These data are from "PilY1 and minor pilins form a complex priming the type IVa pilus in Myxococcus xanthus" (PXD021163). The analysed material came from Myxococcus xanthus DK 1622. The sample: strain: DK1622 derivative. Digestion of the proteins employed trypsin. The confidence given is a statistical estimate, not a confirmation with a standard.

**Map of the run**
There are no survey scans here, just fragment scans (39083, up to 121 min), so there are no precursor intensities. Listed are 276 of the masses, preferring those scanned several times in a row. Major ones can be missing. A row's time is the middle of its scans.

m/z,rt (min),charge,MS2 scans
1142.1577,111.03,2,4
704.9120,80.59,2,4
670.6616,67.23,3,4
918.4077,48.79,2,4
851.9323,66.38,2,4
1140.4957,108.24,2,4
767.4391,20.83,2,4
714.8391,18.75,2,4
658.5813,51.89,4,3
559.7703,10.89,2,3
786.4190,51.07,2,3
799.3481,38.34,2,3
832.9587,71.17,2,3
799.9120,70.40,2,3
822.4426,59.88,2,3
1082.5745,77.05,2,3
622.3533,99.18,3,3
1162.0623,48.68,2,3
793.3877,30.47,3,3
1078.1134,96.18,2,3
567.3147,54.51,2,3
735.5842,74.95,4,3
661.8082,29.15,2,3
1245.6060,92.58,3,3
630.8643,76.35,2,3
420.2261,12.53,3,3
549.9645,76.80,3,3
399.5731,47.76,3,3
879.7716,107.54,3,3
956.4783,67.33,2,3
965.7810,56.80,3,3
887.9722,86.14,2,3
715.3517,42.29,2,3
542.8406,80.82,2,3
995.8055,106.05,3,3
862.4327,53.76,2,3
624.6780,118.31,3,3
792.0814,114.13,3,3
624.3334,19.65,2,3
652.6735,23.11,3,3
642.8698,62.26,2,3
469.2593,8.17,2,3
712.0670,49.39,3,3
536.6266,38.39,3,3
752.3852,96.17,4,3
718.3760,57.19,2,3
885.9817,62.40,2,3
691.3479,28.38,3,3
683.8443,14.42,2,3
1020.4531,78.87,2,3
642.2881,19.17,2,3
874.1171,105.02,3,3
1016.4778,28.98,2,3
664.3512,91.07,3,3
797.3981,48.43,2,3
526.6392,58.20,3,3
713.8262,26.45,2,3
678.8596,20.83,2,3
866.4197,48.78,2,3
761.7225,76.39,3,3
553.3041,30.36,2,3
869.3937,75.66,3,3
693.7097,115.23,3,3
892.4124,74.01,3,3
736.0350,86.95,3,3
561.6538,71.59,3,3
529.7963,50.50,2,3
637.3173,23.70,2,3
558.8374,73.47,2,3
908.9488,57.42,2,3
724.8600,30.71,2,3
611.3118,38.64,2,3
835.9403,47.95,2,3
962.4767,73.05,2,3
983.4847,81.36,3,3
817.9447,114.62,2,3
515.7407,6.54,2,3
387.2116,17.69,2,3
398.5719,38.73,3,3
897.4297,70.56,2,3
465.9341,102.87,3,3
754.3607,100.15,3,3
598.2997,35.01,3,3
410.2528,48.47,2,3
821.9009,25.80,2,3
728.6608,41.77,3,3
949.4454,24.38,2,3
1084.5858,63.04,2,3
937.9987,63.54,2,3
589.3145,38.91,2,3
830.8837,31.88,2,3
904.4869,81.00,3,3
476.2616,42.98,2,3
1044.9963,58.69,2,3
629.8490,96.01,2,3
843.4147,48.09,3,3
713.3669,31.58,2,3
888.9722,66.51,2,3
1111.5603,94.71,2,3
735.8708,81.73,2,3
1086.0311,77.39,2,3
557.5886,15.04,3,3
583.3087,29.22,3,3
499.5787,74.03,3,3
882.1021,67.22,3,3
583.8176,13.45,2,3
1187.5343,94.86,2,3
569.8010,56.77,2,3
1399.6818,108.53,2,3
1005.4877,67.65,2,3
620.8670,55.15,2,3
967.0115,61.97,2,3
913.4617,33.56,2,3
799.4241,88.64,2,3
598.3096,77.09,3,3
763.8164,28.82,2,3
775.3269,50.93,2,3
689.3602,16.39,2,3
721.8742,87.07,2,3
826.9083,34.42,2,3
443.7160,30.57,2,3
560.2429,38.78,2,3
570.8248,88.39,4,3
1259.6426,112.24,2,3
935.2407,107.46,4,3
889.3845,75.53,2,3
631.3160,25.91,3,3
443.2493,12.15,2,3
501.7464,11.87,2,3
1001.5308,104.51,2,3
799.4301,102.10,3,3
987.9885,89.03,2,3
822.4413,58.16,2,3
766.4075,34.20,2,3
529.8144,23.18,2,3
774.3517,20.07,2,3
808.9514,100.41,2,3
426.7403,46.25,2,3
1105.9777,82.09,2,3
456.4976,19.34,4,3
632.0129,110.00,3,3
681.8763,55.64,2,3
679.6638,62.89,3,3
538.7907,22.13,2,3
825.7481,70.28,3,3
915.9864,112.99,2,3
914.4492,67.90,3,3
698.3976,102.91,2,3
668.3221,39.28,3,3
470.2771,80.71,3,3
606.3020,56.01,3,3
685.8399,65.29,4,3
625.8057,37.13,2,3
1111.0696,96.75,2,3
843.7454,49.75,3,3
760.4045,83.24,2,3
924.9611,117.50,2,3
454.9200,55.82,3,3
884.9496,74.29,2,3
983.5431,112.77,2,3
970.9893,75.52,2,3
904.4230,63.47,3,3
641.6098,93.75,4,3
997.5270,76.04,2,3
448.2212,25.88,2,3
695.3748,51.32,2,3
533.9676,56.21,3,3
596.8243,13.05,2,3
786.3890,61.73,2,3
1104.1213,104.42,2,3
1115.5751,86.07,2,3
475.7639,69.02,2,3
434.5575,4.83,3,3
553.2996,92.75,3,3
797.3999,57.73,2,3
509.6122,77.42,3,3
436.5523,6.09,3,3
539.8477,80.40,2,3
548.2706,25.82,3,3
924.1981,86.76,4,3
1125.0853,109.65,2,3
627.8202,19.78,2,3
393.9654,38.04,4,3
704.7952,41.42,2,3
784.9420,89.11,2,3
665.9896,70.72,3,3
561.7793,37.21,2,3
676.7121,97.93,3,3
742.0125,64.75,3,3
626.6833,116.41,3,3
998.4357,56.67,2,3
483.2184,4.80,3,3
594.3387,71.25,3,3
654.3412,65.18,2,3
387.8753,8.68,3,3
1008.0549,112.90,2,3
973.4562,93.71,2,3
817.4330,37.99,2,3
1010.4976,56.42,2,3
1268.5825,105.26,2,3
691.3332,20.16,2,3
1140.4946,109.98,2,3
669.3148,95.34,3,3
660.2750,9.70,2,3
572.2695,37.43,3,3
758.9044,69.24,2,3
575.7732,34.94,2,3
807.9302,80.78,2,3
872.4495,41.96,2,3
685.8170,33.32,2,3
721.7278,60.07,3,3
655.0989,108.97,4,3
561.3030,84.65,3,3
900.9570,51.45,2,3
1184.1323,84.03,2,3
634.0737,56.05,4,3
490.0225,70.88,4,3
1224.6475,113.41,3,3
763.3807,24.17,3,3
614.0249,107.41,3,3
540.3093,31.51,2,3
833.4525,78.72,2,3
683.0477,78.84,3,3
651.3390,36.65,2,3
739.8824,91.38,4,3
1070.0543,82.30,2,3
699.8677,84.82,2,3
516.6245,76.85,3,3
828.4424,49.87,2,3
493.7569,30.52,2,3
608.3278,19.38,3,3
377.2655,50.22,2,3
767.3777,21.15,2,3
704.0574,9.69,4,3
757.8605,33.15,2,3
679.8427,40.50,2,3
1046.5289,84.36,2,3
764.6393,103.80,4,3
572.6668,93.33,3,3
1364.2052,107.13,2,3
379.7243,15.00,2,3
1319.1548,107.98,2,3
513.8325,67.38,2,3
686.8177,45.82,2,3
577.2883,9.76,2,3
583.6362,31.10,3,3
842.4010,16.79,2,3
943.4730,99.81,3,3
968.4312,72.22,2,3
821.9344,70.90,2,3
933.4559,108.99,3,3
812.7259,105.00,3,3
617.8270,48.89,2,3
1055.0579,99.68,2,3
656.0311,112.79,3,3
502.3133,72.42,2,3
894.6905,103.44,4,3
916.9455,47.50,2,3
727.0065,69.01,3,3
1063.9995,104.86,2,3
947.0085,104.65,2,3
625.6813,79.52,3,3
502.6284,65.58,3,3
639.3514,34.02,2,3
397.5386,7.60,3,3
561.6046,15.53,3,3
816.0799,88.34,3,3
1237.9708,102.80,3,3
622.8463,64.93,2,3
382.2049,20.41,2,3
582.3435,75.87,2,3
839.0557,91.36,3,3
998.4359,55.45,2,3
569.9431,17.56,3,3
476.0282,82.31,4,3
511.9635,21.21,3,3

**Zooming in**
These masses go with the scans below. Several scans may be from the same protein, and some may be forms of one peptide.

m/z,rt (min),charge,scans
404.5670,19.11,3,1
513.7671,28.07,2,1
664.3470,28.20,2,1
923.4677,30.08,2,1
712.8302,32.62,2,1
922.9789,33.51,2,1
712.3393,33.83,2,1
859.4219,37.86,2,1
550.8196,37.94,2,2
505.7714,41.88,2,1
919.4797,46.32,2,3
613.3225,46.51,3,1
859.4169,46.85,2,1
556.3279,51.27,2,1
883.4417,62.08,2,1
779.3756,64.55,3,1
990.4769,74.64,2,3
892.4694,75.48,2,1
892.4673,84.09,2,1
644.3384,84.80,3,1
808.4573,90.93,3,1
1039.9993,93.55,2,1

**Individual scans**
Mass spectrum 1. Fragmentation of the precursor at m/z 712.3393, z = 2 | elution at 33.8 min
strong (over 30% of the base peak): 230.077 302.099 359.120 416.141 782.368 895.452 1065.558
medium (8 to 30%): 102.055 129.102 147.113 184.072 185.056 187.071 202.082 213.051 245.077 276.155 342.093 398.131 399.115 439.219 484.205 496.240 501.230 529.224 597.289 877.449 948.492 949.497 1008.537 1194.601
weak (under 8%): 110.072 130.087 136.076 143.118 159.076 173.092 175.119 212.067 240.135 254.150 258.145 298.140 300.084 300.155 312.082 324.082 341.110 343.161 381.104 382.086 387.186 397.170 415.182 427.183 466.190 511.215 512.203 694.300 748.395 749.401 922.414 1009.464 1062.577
Best match: NDEGIIANTGYEK (prob. 99%)
Protein: TonB-dependent receptor (MXAN_4746, Q1D365)
Matched peaks:
ion	m/z
imm E	102.055
y_1-H2O	129.102
y_1-NH3	130.087
imm Y	136.076
y_1	147.113
TG internal	159.076
EG internal	187.071
a_2	202.082
b_2-H2O	212.067
b_2-NH3	213.051
b_2	230.077
DE internal	245.077
y_2-H2O	258.145
y_2	276.155
EGI internal	300.155
DEG internal	302.099
b_3-H2O	341.110
b_3-NH3	342.093
b_3	359.120
b_4-H2O	398.131
b_4-NH3	399.115
DEGI internal	415.182
b_4	416.141
y_3	439.219
y_4	496.240
a_5	501.230
b_5-H2O	511.215
b_5-NH3	512.203
b_5	529.224
y_5	597.289
y_6-NH3	694.300
y_7	782.368
y_8-H2O	877.449
y_8	895.452
y_9	1008.537
y_10	1065.558
y_11	1194.601

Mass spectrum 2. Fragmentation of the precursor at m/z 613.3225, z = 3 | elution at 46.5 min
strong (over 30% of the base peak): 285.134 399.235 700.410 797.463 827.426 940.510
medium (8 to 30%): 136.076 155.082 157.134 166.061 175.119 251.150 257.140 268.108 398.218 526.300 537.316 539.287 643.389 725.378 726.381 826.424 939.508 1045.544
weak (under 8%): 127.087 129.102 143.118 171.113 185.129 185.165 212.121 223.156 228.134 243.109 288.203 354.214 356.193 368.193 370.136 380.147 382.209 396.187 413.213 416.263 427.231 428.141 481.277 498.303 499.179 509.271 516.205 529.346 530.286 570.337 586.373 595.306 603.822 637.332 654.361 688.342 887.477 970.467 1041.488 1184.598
Best match: VAGANIQSN(deam)GGAPGGGLQLR (prob. 95%)
Protein: TonB-dependent receptor (MXAN_4746, Q1D365)
Matched peaks:
ion	m/z
PG-CO internal	127.087
a_2	143.118
PG internal	155.082
b_2	171.113
y_1	175.119
b_3	228.134
GAN internal	243.109
y_2	288.203
NIQ internal	356.193
PGGGL internal	382.209
b_5-NH3	396.187
y_8²⁺	399.235
b_5	413.213
y_3	416.263
ANIQ internal	427.231
a_6	498.303
b_6-NH3	509.271
b_6	526.300
y_4	529.346
y_5	586.373
b_7-NH3	637.332
y_6	643.389
b_7	654.361
y_7	700.410
y_8	797.463
b_11	970.467
b_12	1041.488
y_13	1184.598

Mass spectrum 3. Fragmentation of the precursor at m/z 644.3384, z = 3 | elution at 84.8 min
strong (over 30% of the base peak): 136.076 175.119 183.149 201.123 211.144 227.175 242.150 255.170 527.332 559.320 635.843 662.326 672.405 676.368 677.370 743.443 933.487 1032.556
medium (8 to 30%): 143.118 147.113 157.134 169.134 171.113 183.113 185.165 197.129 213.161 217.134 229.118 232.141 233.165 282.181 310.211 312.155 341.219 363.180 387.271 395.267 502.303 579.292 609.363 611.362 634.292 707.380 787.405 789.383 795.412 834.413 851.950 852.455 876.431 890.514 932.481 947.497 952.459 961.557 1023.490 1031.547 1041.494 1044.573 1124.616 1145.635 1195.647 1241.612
Best match: EVLGAEHAYAFAIGDVLR (prob. 99%)
Protein: HIT domain-containing protein (MXAN_0521, Q1DEY3)
Matched peaks:
ion	m/z
imm Y	136.076
y_1	175.119
a_2	201.123
b_2	229.118
LGA internal	242.150
VLGA internal	341.219
y_3	387.271
y_4	502.303
y_5	559.320
y_6	672.405
y_7	743.443
b_8-H2O	789.383
y_15²⁺	795.412
y_16²⁺	851.950
y_16²⁺ isotope	852.455
y_8	890.514
b_9-H2O	952.459
y_9	961.557
b_10-H2O	1023.490
b_10	1041.494
y_10	1124.616
y_11	1195.647
b_12-H2O	1241.612

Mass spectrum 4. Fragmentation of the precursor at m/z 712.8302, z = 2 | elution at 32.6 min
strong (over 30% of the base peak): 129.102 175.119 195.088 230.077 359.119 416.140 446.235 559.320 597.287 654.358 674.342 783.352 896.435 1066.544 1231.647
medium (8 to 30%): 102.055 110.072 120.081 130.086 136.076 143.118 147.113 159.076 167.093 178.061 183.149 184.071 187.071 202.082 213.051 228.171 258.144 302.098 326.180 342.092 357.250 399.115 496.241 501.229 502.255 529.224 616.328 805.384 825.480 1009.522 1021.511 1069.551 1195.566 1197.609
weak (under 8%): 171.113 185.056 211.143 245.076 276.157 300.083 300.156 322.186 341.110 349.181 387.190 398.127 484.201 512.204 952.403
Relative to scan 1, the neutral mass is about 0.98 Da heavier. Recurring here: that scan's b_2, b_3, b_4, b_5, y_1, y_2, y_4 and y_5. Moved by the same mass: scan 1's y_7 to 783.352, y_8 to 896.435, y_9 to 1009.522, y_10 to 1066.544.
Best match: NDEGIIAN(deam)TGYEK (prob. 98%)
Protein: TonB-dependent receptor (MXAN_4746, Q1D365)
Matched peaks:
ion	m/z
imm E	102.055
y_1-H2O	129.102
y_1-NH3	130.086
imm Y	136.076
GI-CO internal	143.118
y_1	147.113
TG internal	159.076
GI internal	171.113
EG internal	187.071
a_2	202.082
b_2-NH3	213.051
b_2	230.077
DE internal	245.076
y_2-H2O	258.144
y_2	276.157
EGI internal	300.156
DEG internal	302.098
b_3-H2O	341.110
b_3-NH3	342.092
b_3	359.119
b_4-H2O	398.127
b_4-NH3	399.115
b_4	416.140
y_4	496.241
a_5	501.229
b_5-NH3	512.204
b_5	529.224
y_5	597.287
y_7	783.352
y_8	896.435
y_9	1009.522
y_10	1066.544

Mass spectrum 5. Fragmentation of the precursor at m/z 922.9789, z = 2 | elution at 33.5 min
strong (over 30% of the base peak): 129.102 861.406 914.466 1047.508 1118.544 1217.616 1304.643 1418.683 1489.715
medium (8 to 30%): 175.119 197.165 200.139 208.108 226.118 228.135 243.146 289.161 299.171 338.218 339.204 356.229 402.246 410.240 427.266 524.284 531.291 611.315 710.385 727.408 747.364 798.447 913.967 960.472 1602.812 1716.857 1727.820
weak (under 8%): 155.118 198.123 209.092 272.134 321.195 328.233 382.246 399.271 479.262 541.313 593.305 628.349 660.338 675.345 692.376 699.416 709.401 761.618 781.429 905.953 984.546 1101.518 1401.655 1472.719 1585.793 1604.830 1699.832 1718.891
Best match: KNLANSVASVNSEEINR (prob. 99%)
Protein: TonB-dependent receptor (MXAN_4746, Q1D365)
Matched peaks:
ion	m/z
y_1	175.119
NL-CO internal	200.139
b_2-NH3	226.118
NL internal	228.135
b_2	243.146
y_2-NH3	272.134
y_2	289.161
NLA internal	299.171
a_3	328.233
b_3-H2O	338.218
b_3-NH3	339.204
b_3	356.229
a_4	399.271
y_3	402.246
b_4-NH3	410.240
b_4	427.266
b_5-NH3	524.284
y_4	531.291
b_5	541.313
b_6-NH3	611.315
b_6	628.349
y_5	660.338
a_7	699.416
b_7-H2O	709.401
b_7-NH3	710.385
b_7	727.408
y_6	747.364
b_8-NH3	781.429
b_8	798.447
y_7	861.406
precursor-H2O²⁺	913.967
precursor-NH3²⁺	914.466
y_8	960.472
b_10	984.546
y_9	1047.508
y_10-NH3	1101.518
y_10	1118.544
y_11	1217.616
y_12	1304.643
y_13-NH3	1401.655
y_13	1418.683
y_14-NH3	1472.719
y_14	1489.715
y_15-NH3	1585.793
y_15	1602.812
y_16-NH3	1699.832
y_16	1716.857

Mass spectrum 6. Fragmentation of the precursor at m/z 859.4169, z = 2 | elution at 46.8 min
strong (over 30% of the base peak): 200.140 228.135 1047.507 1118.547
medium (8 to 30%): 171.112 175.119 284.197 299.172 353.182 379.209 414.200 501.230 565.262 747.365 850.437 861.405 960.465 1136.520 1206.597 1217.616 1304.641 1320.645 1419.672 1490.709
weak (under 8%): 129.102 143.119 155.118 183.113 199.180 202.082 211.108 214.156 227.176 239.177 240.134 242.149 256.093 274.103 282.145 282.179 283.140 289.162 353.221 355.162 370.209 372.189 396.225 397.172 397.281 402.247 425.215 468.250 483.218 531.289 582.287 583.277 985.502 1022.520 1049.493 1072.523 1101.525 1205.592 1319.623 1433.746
Compared with scan 5, the neutral mass is about 127.12 Da lighter. The peaks in common include scan 5's y_4, y_6, y_7, y_8, y_9, y_10, y_11 and y_12. Shifted by that mass: scan 5's b_5 to 414.200 (b_4 here), b_6 to 501.230 (b_5 here).
Best match: NLAN(deam)SVASVNSEEINR (prob. 99%)
Protein: TonB-dependent receptor (MXAN_4746, Q1D365)
Matched peaks:
ion	m/z
VA-CO internal	143.119
VA internal	171.112
y_1	175.119
a_2	200.140
NS internal	202.082
b_2-NH3	211.108
b_2	228.135
AN(deam)S-H2O internal	256.093
AN(deam)S internal	274.103
b_3-NH3	282.145
y_2	289.162
b_3	299.172
ASVN internal	372.189
b_4-NH3	397.172
y_3	402.247
b_4	414.200
b_5-H2O	483.218
b_5	501.230
y_4	531.289
b_6-H2O	582.287
b_6-NH3	583.277
y_6	747.365
y_7	861.405
y_8	960.465
y_9	1047.507
y_10-NH3	1101.525
y_10	1118.547
y_11	1217.616
y_12	1304.641
y_13	1419.672
y_14	1490.709

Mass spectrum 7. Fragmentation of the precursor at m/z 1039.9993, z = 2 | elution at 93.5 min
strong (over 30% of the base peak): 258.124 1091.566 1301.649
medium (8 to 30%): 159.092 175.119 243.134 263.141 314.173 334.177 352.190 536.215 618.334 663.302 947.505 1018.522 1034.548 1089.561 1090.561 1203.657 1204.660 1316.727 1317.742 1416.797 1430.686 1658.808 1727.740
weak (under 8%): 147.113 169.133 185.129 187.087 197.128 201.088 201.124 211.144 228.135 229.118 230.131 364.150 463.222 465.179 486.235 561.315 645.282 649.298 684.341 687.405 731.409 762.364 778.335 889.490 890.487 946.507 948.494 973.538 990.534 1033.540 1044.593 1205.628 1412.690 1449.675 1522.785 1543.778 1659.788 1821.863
Best match: AWYDLEPDAASELGPFAAR (prob. 99%)
Protein: HIT domain-containing protein (MXAN_0521, Q1DEY3)
Matched peaks:
ion	m/z
imm W	159.092
y_1	175.119
DL-CO internal	201.124
DL internal	229.118
a_2	230.131
LE internal	243.134
b_2	258.124
WYD internal	465.179
b_4	536.215
y_5	561.315
y_6	618.334
b_5	649.298
y_7	731.409
b_6	778.335
y_9	947.505
y_10	1018.522
y_11	1089.561
y_13	1301.649
y_14-H2O	1412.690
y_14	1430.686
y_15	1543.778
y_16	1658.808
y_17	1821.863

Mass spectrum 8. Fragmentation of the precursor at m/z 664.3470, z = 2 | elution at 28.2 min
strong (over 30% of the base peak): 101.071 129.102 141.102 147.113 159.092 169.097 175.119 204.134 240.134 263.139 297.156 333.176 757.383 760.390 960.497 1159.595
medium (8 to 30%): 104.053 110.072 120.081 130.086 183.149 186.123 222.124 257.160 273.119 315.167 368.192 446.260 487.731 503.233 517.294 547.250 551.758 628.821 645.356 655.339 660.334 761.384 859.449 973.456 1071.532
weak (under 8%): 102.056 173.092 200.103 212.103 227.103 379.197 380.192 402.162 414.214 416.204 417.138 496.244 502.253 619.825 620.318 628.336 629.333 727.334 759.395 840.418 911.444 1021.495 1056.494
Best match: APAQTVDQALQ(deam)GK (prob. 99%)
Protein: TonB-dependent receptor (MXAN_4746, Q1D365)
Matched peaks:
ion	m/z
imm Q	101.071
y_1-H2O	129.102
y_1-NH3	130.086
a_2	141.102
y_1	147.113
b_2	169.097
y_2-H2O	186.123
AQ internal	200.103
y_2	204.134
b_3-H2O	222.124
b_3	240.134
PAQ internal	297.156
y_3-H2O	315.167
y_3	333.176
b_4	368.192
y_4	446.260
y_5	517.294
y_12-H2O²⁺	619.825
y_12-NH3²⁺	620.318
y_6-NH3	628.336
y_12²⁺	628.821
y_6	645.356
precursor-H2O²⁺	655.339
y_7	760.390
y_8	859.449
y_9	960.497
y_10-NH3	1071.532
y_11	1159.595

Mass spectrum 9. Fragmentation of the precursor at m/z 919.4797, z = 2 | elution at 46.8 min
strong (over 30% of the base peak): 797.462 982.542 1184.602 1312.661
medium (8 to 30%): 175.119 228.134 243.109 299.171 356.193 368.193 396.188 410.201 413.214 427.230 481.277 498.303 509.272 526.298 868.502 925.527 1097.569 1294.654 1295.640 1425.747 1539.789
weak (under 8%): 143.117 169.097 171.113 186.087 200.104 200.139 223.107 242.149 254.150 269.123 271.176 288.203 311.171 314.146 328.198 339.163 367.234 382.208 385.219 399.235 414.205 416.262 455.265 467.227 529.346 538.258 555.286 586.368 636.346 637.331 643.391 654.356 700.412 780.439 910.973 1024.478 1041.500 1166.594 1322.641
The same neutral mass as scan 2, at another charge and at about the same time. Recurring here: that scan's y_2, y_3, y_4, y_5, y_6, y_7, y_8 and y_13.
Best match: VAGANIQSN(deam)GGAPGGGLQLR (prob. 99%)
Protein: TonB-dependent receptor (MXAN_4746, Q1D365)
Matched peaks:
ion	m/z
a_2	143.117
AP internal	169.097
b_2	171.113
y_1	175.119
AN internal	186.087
AGA internal	200.104
a_3	200.139
b_3	228.134
IQ internal	242.149
GAN internal	243.109
PGGG internal	269.123
y_2-NH3	271.176
y_2	288.203
b_4	299.171
AGAN internal	314.146
NIQ internal	356.193
PGGGL internal	382.208
a_5	385.219
b_5-NH3	396.188
y_3-NH3	399.235
b_5	413.214
y_3	416.262
ANIQ internal	427.230
a_6	498.303
b_6-NH3	509.272
b_6	526.298
y_4	529.346
y_5	586.368
b_7-H2O	636.346
b_7-NH3	637.331
y_6	643.391
b_7	654.356
y_7	700.412
y_8-NH3	780.439
y_8	797.462
y_9	868.502
precursor-NH3²⁺	910.973
y_10	925.527
y_11	982.542
b_12-NH3	1024.478
b_12	1041.500
y_12	1097.569
y_13-H2O	1166.594
y_13	1184.602
y_14-H2O	1294.654
y_14-NH3	1295.640
y_14	1312.661
y_15	1425.747
y_16	1539.789

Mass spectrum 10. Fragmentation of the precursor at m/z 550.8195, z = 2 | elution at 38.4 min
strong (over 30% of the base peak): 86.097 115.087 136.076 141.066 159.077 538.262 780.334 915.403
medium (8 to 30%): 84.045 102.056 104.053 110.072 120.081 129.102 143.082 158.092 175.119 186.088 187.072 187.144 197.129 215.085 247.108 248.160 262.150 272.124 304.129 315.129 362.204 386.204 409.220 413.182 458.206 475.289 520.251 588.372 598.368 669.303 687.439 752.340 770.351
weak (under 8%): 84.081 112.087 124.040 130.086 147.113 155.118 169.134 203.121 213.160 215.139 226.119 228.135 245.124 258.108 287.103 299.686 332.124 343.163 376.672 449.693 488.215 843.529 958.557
Best match: AAN(deam)GVVIINTK (prob. 99%)
Protein: TonB-dependent receptor (MXAN_4746, Q1D365)
Matched peaks:
ion	m/z
imm K-NH3	84.081
imm L/I	86.097
a_2	115.087
y_1-H2O	129.102
y_1-NH3	130.086
b_2	143.082
y_1	147.113
y_2	248.160
b_3	258.108
N(deam)GV internal	272.124
b_4	315.129
AN(deam)GV internal	343.163
y_3	362.204
y_4	475.289
y_5	588.372
y_6	687.439
y_8	843.529
y_9	958.557

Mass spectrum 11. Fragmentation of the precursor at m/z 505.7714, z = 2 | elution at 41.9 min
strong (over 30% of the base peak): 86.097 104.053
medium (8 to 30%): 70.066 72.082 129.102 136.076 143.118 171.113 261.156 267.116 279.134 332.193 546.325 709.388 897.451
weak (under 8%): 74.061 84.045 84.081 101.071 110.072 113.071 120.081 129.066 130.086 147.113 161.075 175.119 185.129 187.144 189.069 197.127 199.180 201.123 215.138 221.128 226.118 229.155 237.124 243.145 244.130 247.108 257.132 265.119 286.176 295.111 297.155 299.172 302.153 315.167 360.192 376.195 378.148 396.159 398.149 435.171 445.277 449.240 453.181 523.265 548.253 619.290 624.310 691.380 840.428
Best match: LGMYTLANK (prob. 98%)
Protein: TonB-dependent receptor (MXAN_4746, Q1D365)
Matched peaks:
ion	m/z
imm T	74.061
imm K-NH3	84.081
imm L/I	86.097
imm M	104.053
y_1-H2O	129.102
y_1-NH3	130.086
imm Y	136.076
a_2	143.118
y_1	147.113
GM-CO internal	161.075
b_2	171.113
LA internal	185.129
TL-CO internal	187.144
GM internal	189.069
TL-H2O internal	197.127
TL internal	215.138
YT-CO internal	237.124
y_2-H2O	243.145
y_2-NH3	244.130
YT-H2O internal	247.108
y_2	261.156
YT internal	265.119
MY-CO internal	267.116
TLA internal	286.176
MY internal	295.111
LAN internal	299.172
b_3	302.153
y_3-NH3	315.167
y_3	332.193
MYT-H2O internal	378.148
MYT internal	396.159
y_4	445.277
YTLA internal	449.240
GMYT internal	453.181
y_5	546.325
b_5-H2O	548.253
y_6-H2O	691.380
y_6	709.388
y_7	840.428
y_8	897.451

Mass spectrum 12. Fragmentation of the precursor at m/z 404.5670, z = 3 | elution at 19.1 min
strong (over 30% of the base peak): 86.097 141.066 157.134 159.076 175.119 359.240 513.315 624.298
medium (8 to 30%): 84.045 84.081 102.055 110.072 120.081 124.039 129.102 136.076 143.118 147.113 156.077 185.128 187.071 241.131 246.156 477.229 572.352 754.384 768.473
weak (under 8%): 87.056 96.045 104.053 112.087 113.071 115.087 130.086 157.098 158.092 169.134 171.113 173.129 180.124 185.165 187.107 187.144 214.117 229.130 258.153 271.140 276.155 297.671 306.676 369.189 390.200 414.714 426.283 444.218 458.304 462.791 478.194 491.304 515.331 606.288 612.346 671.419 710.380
Best match: GETRPVGGVIAR (prob. 99%)
Protein: HIT domain-containing protein (MXAN_0521, Q1DEY3)
Matched peaks:
ion	m/z
imm E-H2O	84.045
imm L/I	86.097
imm E	102.055
imm R-NH3	112.087
VG-CO internal	129.102
VG internal	157.098
IA-CO internal	157.134
y_1-NH3	158.092
a_2	159.076
y_1	175.119
y_3²⁺	180.124
IA internal	185.128
b_2	187.071
VGG internal	214.117
y_2-NH3	229.130
y_2	246.156
b_5²⁺	271.140
y_3	359.240
b_4	444.218
y_4	458.304
y_9²⁺	462.791
y_10²⁺	513.315
y_5	515.331
y_6	572.352
y_7	671.419
b_8	754.384
y_8	768.473

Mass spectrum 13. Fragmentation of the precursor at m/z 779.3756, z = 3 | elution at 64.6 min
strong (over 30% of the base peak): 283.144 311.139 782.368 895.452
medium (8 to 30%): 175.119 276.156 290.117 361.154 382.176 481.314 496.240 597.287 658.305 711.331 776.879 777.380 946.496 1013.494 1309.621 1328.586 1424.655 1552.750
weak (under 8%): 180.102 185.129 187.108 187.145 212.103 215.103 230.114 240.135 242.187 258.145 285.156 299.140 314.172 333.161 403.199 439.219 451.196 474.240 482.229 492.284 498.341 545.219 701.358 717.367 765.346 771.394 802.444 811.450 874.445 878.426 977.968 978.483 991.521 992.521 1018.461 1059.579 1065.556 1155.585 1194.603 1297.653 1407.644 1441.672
Relative to scan 4, the neutral mass is about 911.46 Da heavier. The peaks in common include that scan's y_2, y_4 and y_5.
Best match: YFASAMIKN(deam)DEGIIANTGYEK (prob. 98%)
Protein: TonB-dependent receptor (MXAN_4746, Q1D365)
Matched peaks:
ion	m/z
IA internal	185.129
ASA-H2O internal	212.103
ASA internal	230.114
IK internal	242.187
y_2-H2O	258.145
y_2	276.156
a_2	283.144
SAM internal	290.117
b_2	311.139
ASAM internal	361.154
b_3	382.176
SAMI internal	403.199
y_3	439.219
b_4-H2O	451.196
y_4	496.240
y_5	597.287
y_6	711.331
y_7-NH3	765.346
y_14²⁺	776.879
y_14²⁺ isotope	777.380
y_7	782.368
y_8-NH3	878.426
y_8	895.452
y_18²⁺	977.968
y_19²⁺	1013.494
y_10	1065.556
y_11	1194.603
y_12	1309.621
b_12	1328.586
y_13	1424.655
b_13	1441.672
y_14	1552.750

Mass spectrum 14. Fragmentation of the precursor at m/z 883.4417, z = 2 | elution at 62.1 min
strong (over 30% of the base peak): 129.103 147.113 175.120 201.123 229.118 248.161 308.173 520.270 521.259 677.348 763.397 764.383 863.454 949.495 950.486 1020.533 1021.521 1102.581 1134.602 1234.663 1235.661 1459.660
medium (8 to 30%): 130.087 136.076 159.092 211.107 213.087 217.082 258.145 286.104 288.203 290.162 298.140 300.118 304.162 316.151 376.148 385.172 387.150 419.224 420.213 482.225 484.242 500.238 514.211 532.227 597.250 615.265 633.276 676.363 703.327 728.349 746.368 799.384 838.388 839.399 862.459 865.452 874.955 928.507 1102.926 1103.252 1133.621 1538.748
Best match: DLSSETLASVSGVTGNTK (prob. 99%)
Protein: TonB-dependent receptor (MXAN_4746, Q1D365)
Matched peaks:
ion	m/z
y_1-H2O	129.103
y_1-NH3	130.087
y_1	147.113
a_2	201.123
b_2-H2O	211.107
SE internal	217.082
b_2	229.118
y_2	248.161
ASV internal	258.145
b_3-H2O	298.140
b_3	316.151
b_4-H2O	385.172
y_4	419.224
b_5-H2O	514.211
y_5	520.270
b_5	532.227
b_6-H2O	615.265
b_6	633.276
y_7	676.363
b_7-H2O	728.349
b_7	746.368
y_8	763.397
b_8-H2O	799.384
y_9	862.459
y_10	949.495
y_11	1020.533
y_12	1133.621
y_13	1234.663
y_13 isotope	1235.661

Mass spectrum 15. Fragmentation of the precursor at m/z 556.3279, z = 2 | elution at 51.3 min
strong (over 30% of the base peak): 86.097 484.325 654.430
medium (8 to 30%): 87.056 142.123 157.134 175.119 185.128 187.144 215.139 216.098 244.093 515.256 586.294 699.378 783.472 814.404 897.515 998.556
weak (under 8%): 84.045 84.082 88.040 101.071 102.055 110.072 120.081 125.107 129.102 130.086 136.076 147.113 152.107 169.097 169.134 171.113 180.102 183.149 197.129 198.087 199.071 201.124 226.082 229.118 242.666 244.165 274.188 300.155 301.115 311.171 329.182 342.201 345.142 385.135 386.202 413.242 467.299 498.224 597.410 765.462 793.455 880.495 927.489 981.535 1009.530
Best match: LTNEGLPLVR (prob. 99%)
Protein: TonB-dependent receptor (MXAN_4746, Q1D365)
Matched peaks:
ion	m/z
imm E-H2O	84.045
imm L/I	86.097
imm N	87.056
imm E	102.055
GL internal	171.113
y_1	175.119
a_2	187.144
b_2-H2O	197.129
TN-H2O internal	198.087
b_2	215.139
TN internal	216.098
NE-H2O internal	226.082
NE internal	244.093
y_2	274.188
EGL internal	300.155
NEG internal	301.115
b_3-H2O	311.171
b_3	329.182
TNE internal	345.142
y_4-NH3	467.299
y_4	484.325
b_5-NH3	498.224
y_5	597.410
y_6	654.430
y_7-H2O	765.462
y_7	783.472
y_8-NH3	880.495
y_8	897.515
y_9-NH3	981.535
y_9	998.556

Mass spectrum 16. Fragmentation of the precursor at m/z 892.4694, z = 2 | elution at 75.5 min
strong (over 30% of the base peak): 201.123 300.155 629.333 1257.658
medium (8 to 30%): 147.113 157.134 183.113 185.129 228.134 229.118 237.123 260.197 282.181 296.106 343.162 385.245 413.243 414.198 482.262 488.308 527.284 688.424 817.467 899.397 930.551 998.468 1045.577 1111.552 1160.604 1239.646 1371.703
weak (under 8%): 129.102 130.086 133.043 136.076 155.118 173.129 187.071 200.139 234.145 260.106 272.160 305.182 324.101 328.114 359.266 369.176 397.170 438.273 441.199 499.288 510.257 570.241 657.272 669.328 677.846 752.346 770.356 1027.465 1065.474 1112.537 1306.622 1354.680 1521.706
Best match: IADINPN(deam)DIESIEVLK (prob. 99%)
Protein: TonB-dependent receptor (MXAN_4746, Q1D365)
Matched peaks:
ion	m/z
y_1-H2O	129.102
y_1-NH3	130.086
y_1	147.113
a_2	157.134
SI-CO internal	173.129
SI-H2O internal	183.113
b_2	185.129
AD internal	187.071
IN-CO internal	200.139
SI internal	201.123
IN internal	228.134
DI internal	229.118
y_2	260.197
a_3	272.160
b_3	300.155
PN(deam)D internal	328.114
DIN internal	343.162
y_3	359.266
a_4	385.245
b_4	413.243
ADIN internal	414.198
PN(deam)DI internal	441.199
y_4	488.308
a_5	499.288
b_5-NH3	510.257
b_5	527.284
PN(deam)DIE internal	570.241
y_11²⁺	629.333
PN(deam)DIES internal	657.272
y_12-NH3²⁺	677.846
y_6	688.424
y_7	817.467
y_8	930.551
y_9	1045.577
y_10	1160.604
y_11-H2O	1239.646
y_11	1257.658
y_12-NH3	1354.680
y_12	1371.703

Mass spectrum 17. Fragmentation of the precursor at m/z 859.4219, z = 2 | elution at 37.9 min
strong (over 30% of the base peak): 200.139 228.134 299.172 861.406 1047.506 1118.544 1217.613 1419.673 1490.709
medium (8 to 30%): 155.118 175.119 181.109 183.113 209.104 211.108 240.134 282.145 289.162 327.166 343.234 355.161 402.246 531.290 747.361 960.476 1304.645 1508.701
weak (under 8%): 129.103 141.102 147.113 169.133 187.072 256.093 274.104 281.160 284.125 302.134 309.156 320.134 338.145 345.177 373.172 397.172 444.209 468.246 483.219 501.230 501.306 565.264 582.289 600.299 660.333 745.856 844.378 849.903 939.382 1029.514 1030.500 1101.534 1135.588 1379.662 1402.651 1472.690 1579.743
Same precursor as scan 6, but 9 min earlier. Recurring here: that scan's y_7, y_8, y_9, y_10, y_11, y_12, y_13 and y_14.
Best match: NLAN(deam)SVASVNSEEINR (prob. 99%)
Protein: TonB-dependent receptor (MXAN_4746, Q1D365)
Matched peaks:
ion	m/z
y_1	175.119
AN(deam) internal	187.072
a_2	200.139
b_2-NH3	211.108
b_2	228.134
AN(deam)S-H2O internal	256.093
AN(deam)S internal	274.104
b_3-H2O	281.160
b_3-NH3	282.145
N(deam)SV-H2O internal	284.125
y_2	289.162
b_3	299.172
N(deam)SV internal	302.134
SVAS internal	345.177
AN(deam)SV internal	373.172
b_4-NH3	397.172
y_3	402.246
b_5-H2O	483.219
b_5	501.230
y_4	531.290
b_6-H2O	582.289
b_6	600.299
y_5	660.333
y_14²⁺	745.856
y_6	747.361
y_7-NH3	844.378
y_7	861.406
y_8	960.476
y_9	1047.506
y_10	1118.544
y_11	1217.613
y_12	1304.645
y_13-NH3	1402.651
y_13	1419.673
y_14-H2O	1472.690
y_14	1490.709

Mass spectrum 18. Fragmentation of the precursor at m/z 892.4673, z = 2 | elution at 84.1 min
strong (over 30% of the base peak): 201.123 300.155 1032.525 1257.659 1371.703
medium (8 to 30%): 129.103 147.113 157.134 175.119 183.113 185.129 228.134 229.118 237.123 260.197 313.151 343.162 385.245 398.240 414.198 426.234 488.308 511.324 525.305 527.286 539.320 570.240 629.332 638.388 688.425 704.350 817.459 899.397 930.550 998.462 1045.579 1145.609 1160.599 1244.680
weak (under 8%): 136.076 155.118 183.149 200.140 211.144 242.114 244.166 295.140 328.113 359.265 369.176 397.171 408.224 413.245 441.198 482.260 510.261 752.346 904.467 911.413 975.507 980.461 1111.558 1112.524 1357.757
The same precursor as scan 16, but 9 min later. Shared peaks include that scan's y_4, y_6, y_8, y_9, y_10, y_11, y_11²⁺ and y_12.
Best match: IADINPN(deam)DIESIEVLK (prob. 99%)
Protein: TonB-dependent receptor (MXAN_4746, Q1D365)
Matched peaks:
ion	m/z
y_1-H2O	129.103
y_1	147.113
a_2	157.134
SI-H2O internal	183.113
b_2	185.129
IN-CO internal	200.140
SI internal	201.123
IN internal	228.134
DI internal	229.118
y_2	260.197
b_3	300.155
PN(deam)D internal	328.113
DIN internal	343.162
y_3	359.265
ADIN internal	414.198
PN(deam)DI internal	441.198
y_4	488.308
b_5-NH3	510.261
b_5	527.286
PN(deam)DIE internal	570.240
y_11²⁺	629.332
y_6	688.425
y_8	930.550
y_9	1045.579
y_10	1160.599
y_11	1257.659
y_12	1371.703

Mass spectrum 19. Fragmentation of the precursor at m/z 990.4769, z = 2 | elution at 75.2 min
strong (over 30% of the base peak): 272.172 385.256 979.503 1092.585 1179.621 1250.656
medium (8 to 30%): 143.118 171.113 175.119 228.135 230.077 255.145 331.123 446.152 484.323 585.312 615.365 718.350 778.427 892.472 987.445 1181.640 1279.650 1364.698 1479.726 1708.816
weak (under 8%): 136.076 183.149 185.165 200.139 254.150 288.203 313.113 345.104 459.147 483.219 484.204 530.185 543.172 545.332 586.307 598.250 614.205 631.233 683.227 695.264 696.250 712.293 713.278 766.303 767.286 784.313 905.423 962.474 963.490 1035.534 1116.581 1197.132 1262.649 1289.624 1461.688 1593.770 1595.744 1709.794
Best match: GLTN(deam)NDNASISNYMVLPR (prob. 90%); or GLTNN(deam)DNASISNYMVLPR (prob. 5%)
Positional isomers that this scan does not fully resolve.
Protein: TonB-dependent receptor (MXAN_4746, Q1D365)
Matched peaks (first sequence):
ion	m/z
imm Y	136.076
a_2	143.118
b_2	171.113
y_1	175.119
N(deam)N internal	230.077
b_3-H2O	254.150
y_2-NH3	255.145
y_2	272.172
TN(deam)N-H2O internal	313.113
TN(deam)N internal	331.123
N(deam)ND internal	345.104
y_3	385.256
TN(deam)ND internal	446.152
N(deam)NDN internal	459.147
b_5-H2O	483.219
b_5-NH3	484.204
y_4	484.323
b_6-H2O	598.250
y_5	615.365
b_7-H2O	712.293
b_7-NH3	713.278
y_6	778.427
b_8-NH3	784.313
y_7	892.472
y_16²⁺	905.423
y_8-NH3	962.474
y_8	979.503
y_9	1092.585
y_10	1179.621
y_11	1250.656
y_12	1364.698
y_13	1479.726
y_14	1593.770

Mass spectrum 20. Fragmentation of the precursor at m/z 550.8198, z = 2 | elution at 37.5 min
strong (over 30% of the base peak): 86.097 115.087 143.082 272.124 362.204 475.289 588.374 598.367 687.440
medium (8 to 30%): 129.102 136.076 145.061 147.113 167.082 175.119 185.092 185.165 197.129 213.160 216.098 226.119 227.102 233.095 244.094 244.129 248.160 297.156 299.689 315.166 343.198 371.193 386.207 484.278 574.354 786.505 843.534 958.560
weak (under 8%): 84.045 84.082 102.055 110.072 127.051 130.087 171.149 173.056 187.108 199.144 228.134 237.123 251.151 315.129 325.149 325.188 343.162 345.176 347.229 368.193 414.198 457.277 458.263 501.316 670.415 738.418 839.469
The same precursor as scan 10. The peaks in common include scan 10's y_1, y_2, y_3, y_4, y_5, y_6, y_8 and y_9.
Best match: AAN(deam)GVVIINTK (prob. 99%)
Protein: TonB-dependent receptor (MXAN_4746, Q1D365)
Matched peaks:
ion	m/z
imm K-NH3	84.082
imm L/I	86.097
a_2	115.087
y_1-H2O	129.102
y_1-NH3	130.087
b_2	143.082
N(deam)G-CO internal	145.061
y_1	147.113
VV-CO internal	171.149
N(deam)G internal	173.056
VI-CO internal	185.165
VV internal	199.144
VI internal	213.160
NT internal	216.098
IN internal	228.134
AN(deam)G internal	244.094
y_2	248.160
N(deam)GV internal	272.124
b_4	315.129
AN(deam)GV internal	343.162
y_3-NH3	345.176
y_3	362.204
N(deam)GVV internal	371.193
b_5	414.198
y_4-H2O	457.277
y_4-NH3	458.263
y_4	475.289
y_5	588.374
y_6-NH3	670.415
y_6	687.440
y_7	786.505
y_8	843.534
y_9	958.560

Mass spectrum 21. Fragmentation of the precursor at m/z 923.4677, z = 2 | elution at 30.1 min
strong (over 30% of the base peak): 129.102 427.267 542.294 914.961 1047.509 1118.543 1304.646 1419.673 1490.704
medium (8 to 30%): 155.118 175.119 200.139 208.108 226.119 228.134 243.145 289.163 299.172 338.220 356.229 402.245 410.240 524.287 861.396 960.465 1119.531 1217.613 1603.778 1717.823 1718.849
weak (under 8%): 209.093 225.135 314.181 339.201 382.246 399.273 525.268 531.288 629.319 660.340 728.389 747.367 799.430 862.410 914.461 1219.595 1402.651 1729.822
Compared with scan 5, this peptide measures about 0.98 Da heavier. Shared peaks include scan 5's y_5, y_6, y_7, y_8, y_9, y_10, y_11 and y_12. Shifted by that mass: that scan's b_5 to 542.294, b_6 to 629.319, b_7 to 728.389, b_8 to 799.430, y_13 to 1419.673.
Best match: KNLAN(deam)SVASVNSEEINR (prob. 99%)
Protein: TonB-dependent receptor (MXAN_4746, Q1D365)
Matched peaks:
ion	m/z
y_1	175.119
NL-CO internal	200.139
b_2-H2O	225.135
b_2-NH3	226.119
NL internal	228.134
b_2	243.145
y_2	289.163
NLA internal	299.172
b_3-H2O	338.220
b_3-NH3	339.201
b_3	356.229
a_4	399.273
y_3	402.245
b_4-NH3	410.240
b_4	427.267
b_5-H2O	524.287
b_5-NH3	525.268
y_4	531.288
b_5	542.294
b_6	629.319
y_5	660.340
b_7	728.389
y_6	747.367
b_8	799.430
y_7	861.396
precursor-H2O²⁺	914.461
precursor-NH3²⁺	914.961
y_8	960.465
y_9	1047.509
y_10	1118.543
y_11	1217.613
y_12	1304.646
y_13-NH3	1402.651
y_13	1419.673
y_14	1490.704
y_15	1603.778
y_16	1717.823

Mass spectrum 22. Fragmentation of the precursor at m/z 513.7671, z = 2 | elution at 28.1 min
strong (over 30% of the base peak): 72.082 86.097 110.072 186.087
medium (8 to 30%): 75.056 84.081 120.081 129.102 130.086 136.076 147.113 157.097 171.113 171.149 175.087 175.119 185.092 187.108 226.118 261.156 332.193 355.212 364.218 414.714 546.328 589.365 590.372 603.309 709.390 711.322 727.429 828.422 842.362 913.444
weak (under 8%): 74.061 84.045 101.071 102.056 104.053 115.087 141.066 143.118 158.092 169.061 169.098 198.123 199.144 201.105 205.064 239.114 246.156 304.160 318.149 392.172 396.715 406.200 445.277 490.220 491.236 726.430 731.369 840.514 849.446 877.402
Against scan 11, this peptide measures about 15.99 Da heavier. The peaks in common include scan 11's b_2, y_1, y_2, y_3, y_4, y_5 and y_6. Moved by the same mass: scan 11's b_3 to 318.149, y_8 to 913.444.
Best match: LGM(ox)YTLANK (prob. 90%); or LGM(ox)YTALNK (prob. 5%)
Different peptides fit this precursor.
Protein: TonB-dependent receptor (MXAN_4746, Q1D365)
Matched peaks (first sequence):
ion	m/z
imm T	74.061
imm K-NH3	84.081
imm L/I	86.097
imm M	104.053
y_1-H2O	129.102
y_1-NH3	130.086
imm Y	136.076
a_2	143.118
y_1	147.113
b_2	171.113
y_2	261.156
b_3	318.149
y_3	332.193
y_4	445.277
y_5	546.328
y_6	709.390
y_8-CH4SO	849.446
y_8	913.444

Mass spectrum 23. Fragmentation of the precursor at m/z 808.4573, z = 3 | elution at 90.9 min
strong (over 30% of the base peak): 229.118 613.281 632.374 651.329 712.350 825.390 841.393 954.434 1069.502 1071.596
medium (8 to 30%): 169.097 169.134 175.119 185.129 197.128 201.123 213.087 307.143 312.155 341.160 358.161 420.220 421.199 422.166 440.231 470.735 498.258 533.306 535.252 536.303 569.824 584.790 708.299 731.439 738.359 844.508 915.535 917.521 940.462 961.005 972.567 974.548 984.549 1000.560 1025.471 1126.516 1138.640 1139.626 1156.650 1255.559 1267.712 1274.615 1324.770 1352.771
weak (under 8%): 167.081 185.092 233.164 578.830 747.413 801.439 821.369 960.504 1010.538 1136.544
Best match: APGLVLHGVAGPSPVPGWVVISSAR (prob. 99%)
Protein: HIT domain-containing protein (MXAN_0521, Q1DEY3)
Matched peaks:
ion	m/z
b_2	169.097
y_1	175.119
PGW internal	341.160
y_4	420.220
VPGW internal	440.231
y_5	533.306
y_10²⁺	536.303
b_13-H2O²⁺	569.824
b_13²⁺	578.830
y_6	632.374
y_7	731.439
b_9	844.508
b_10	915.535
y_8	917.521
b_11	972.567
y_9	974.548
y_20-H2O²⁺	984.549
y_10	1071.596
b_13-H2O	1138.640
b_13	1156.650
y_12	1267.712
a_15	1324.770
b_15	1352.771

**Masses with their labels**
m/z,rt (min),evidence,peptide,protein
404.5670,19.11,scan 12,GETRPVGGVIAR,HIT domain-containing protein (Q1DEY3)
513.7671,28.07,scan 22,LGM(ox)YTLANK,TonB-dependent receptor (Q1D365)
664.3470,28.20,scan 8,APAQTVDQALQ(deam)GK,TonB-dependent receptor (Q1D365)
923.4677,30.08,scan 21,KNLAN(deam)SVASVNSEEINR,TonB-dependent receptor (Q1D365)
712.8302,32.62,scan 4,NDEGIIAN(deam)TGYEK,TonB-dependent receptor (Q1D365)
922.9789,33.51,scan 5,KNLANSVASVNSEEINR,TonB-dependent receptor (Q1D365)
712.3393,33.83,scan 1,NDEGIIANTGYEK,TonB-dependent receptor (Q1D365)
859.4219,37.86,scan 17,NLAN(deam)SVASVNSEEINR,TonB-dependent receptor (Q1D365)
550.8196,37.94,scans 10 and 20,AAN(deam)GVVIINTK,TonB-dependent receptor (Q1D365)
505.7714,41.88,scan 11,LGMYTLANK,TonB-dependent receptor (Q1D365)
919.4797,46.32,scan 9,VAGANIQSN(deam)GGAPGGGLQLR,TonB-dependent receptor (Q1D365)
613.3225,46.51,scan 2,VAGANIQSN(deam)GGAPGGGLQLR,TonB-dependent receptor (Q1D365)
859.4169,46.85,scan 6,NLAN(deam)SVASVNSEEINR,TonB-dependent receptor (Q1D365)
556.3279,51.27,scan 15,LTNEGLPLVR,TonB-dependent receptor (Q1D365)
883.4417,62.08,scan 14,DLSSETLASVSGVTGNTK,TonB-dependent receptor (Q1D365)
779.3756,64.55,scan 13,YFASAMIKN(deam)DEGIIANTGYEK,TonB-dependent receptor (Q1D365)
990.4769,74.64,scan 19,GLTN(deam)NDNASISNYMVLPR (site uncertain),TonB-dependent receptor (Q1D365)
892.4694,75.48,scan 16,IADINPN(deam)DIESIEVLK,TonB-dependent receptor (Q1D365)
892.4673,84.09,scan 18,IADINPN(deam)DIESIEVLK,TonB-dependent receptor (Q1D365)
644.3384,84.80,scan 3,EVLGAEHAYAFAIGDVLR,HIT domain-containing protein (Q1DEY3)
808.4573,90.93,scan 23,APGLVLHGVAGPSPVPGWVVISSAR,HIT domain-containing protein (Q1DEY3)
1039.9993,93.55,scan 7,AWYDLEPDAASELGPFAAR,HIT domain-containing protein (Q1DEY3)

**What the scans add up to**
- Scans 1, 2, 4, 5, 6, 8, 9, 10, 11, 13, 14, 15, 16, 17, 18, 19, 20, 21 and 22: 12 peptides of TonB-dependent receptor (MXAN_4746, Q1D365). These scans cover residues 14-23, 98-147, 201-216, 228-238, 253-261, 302-340 and 371-388 of its 956 residues.
- Scans 3, 7, 12 and 23: 4 peptides of HIT domain-containing protein (MXAN_0521, Q1DEY3). These scans cover residues 19-55, 59-77 and 84-101 of its 150 residues.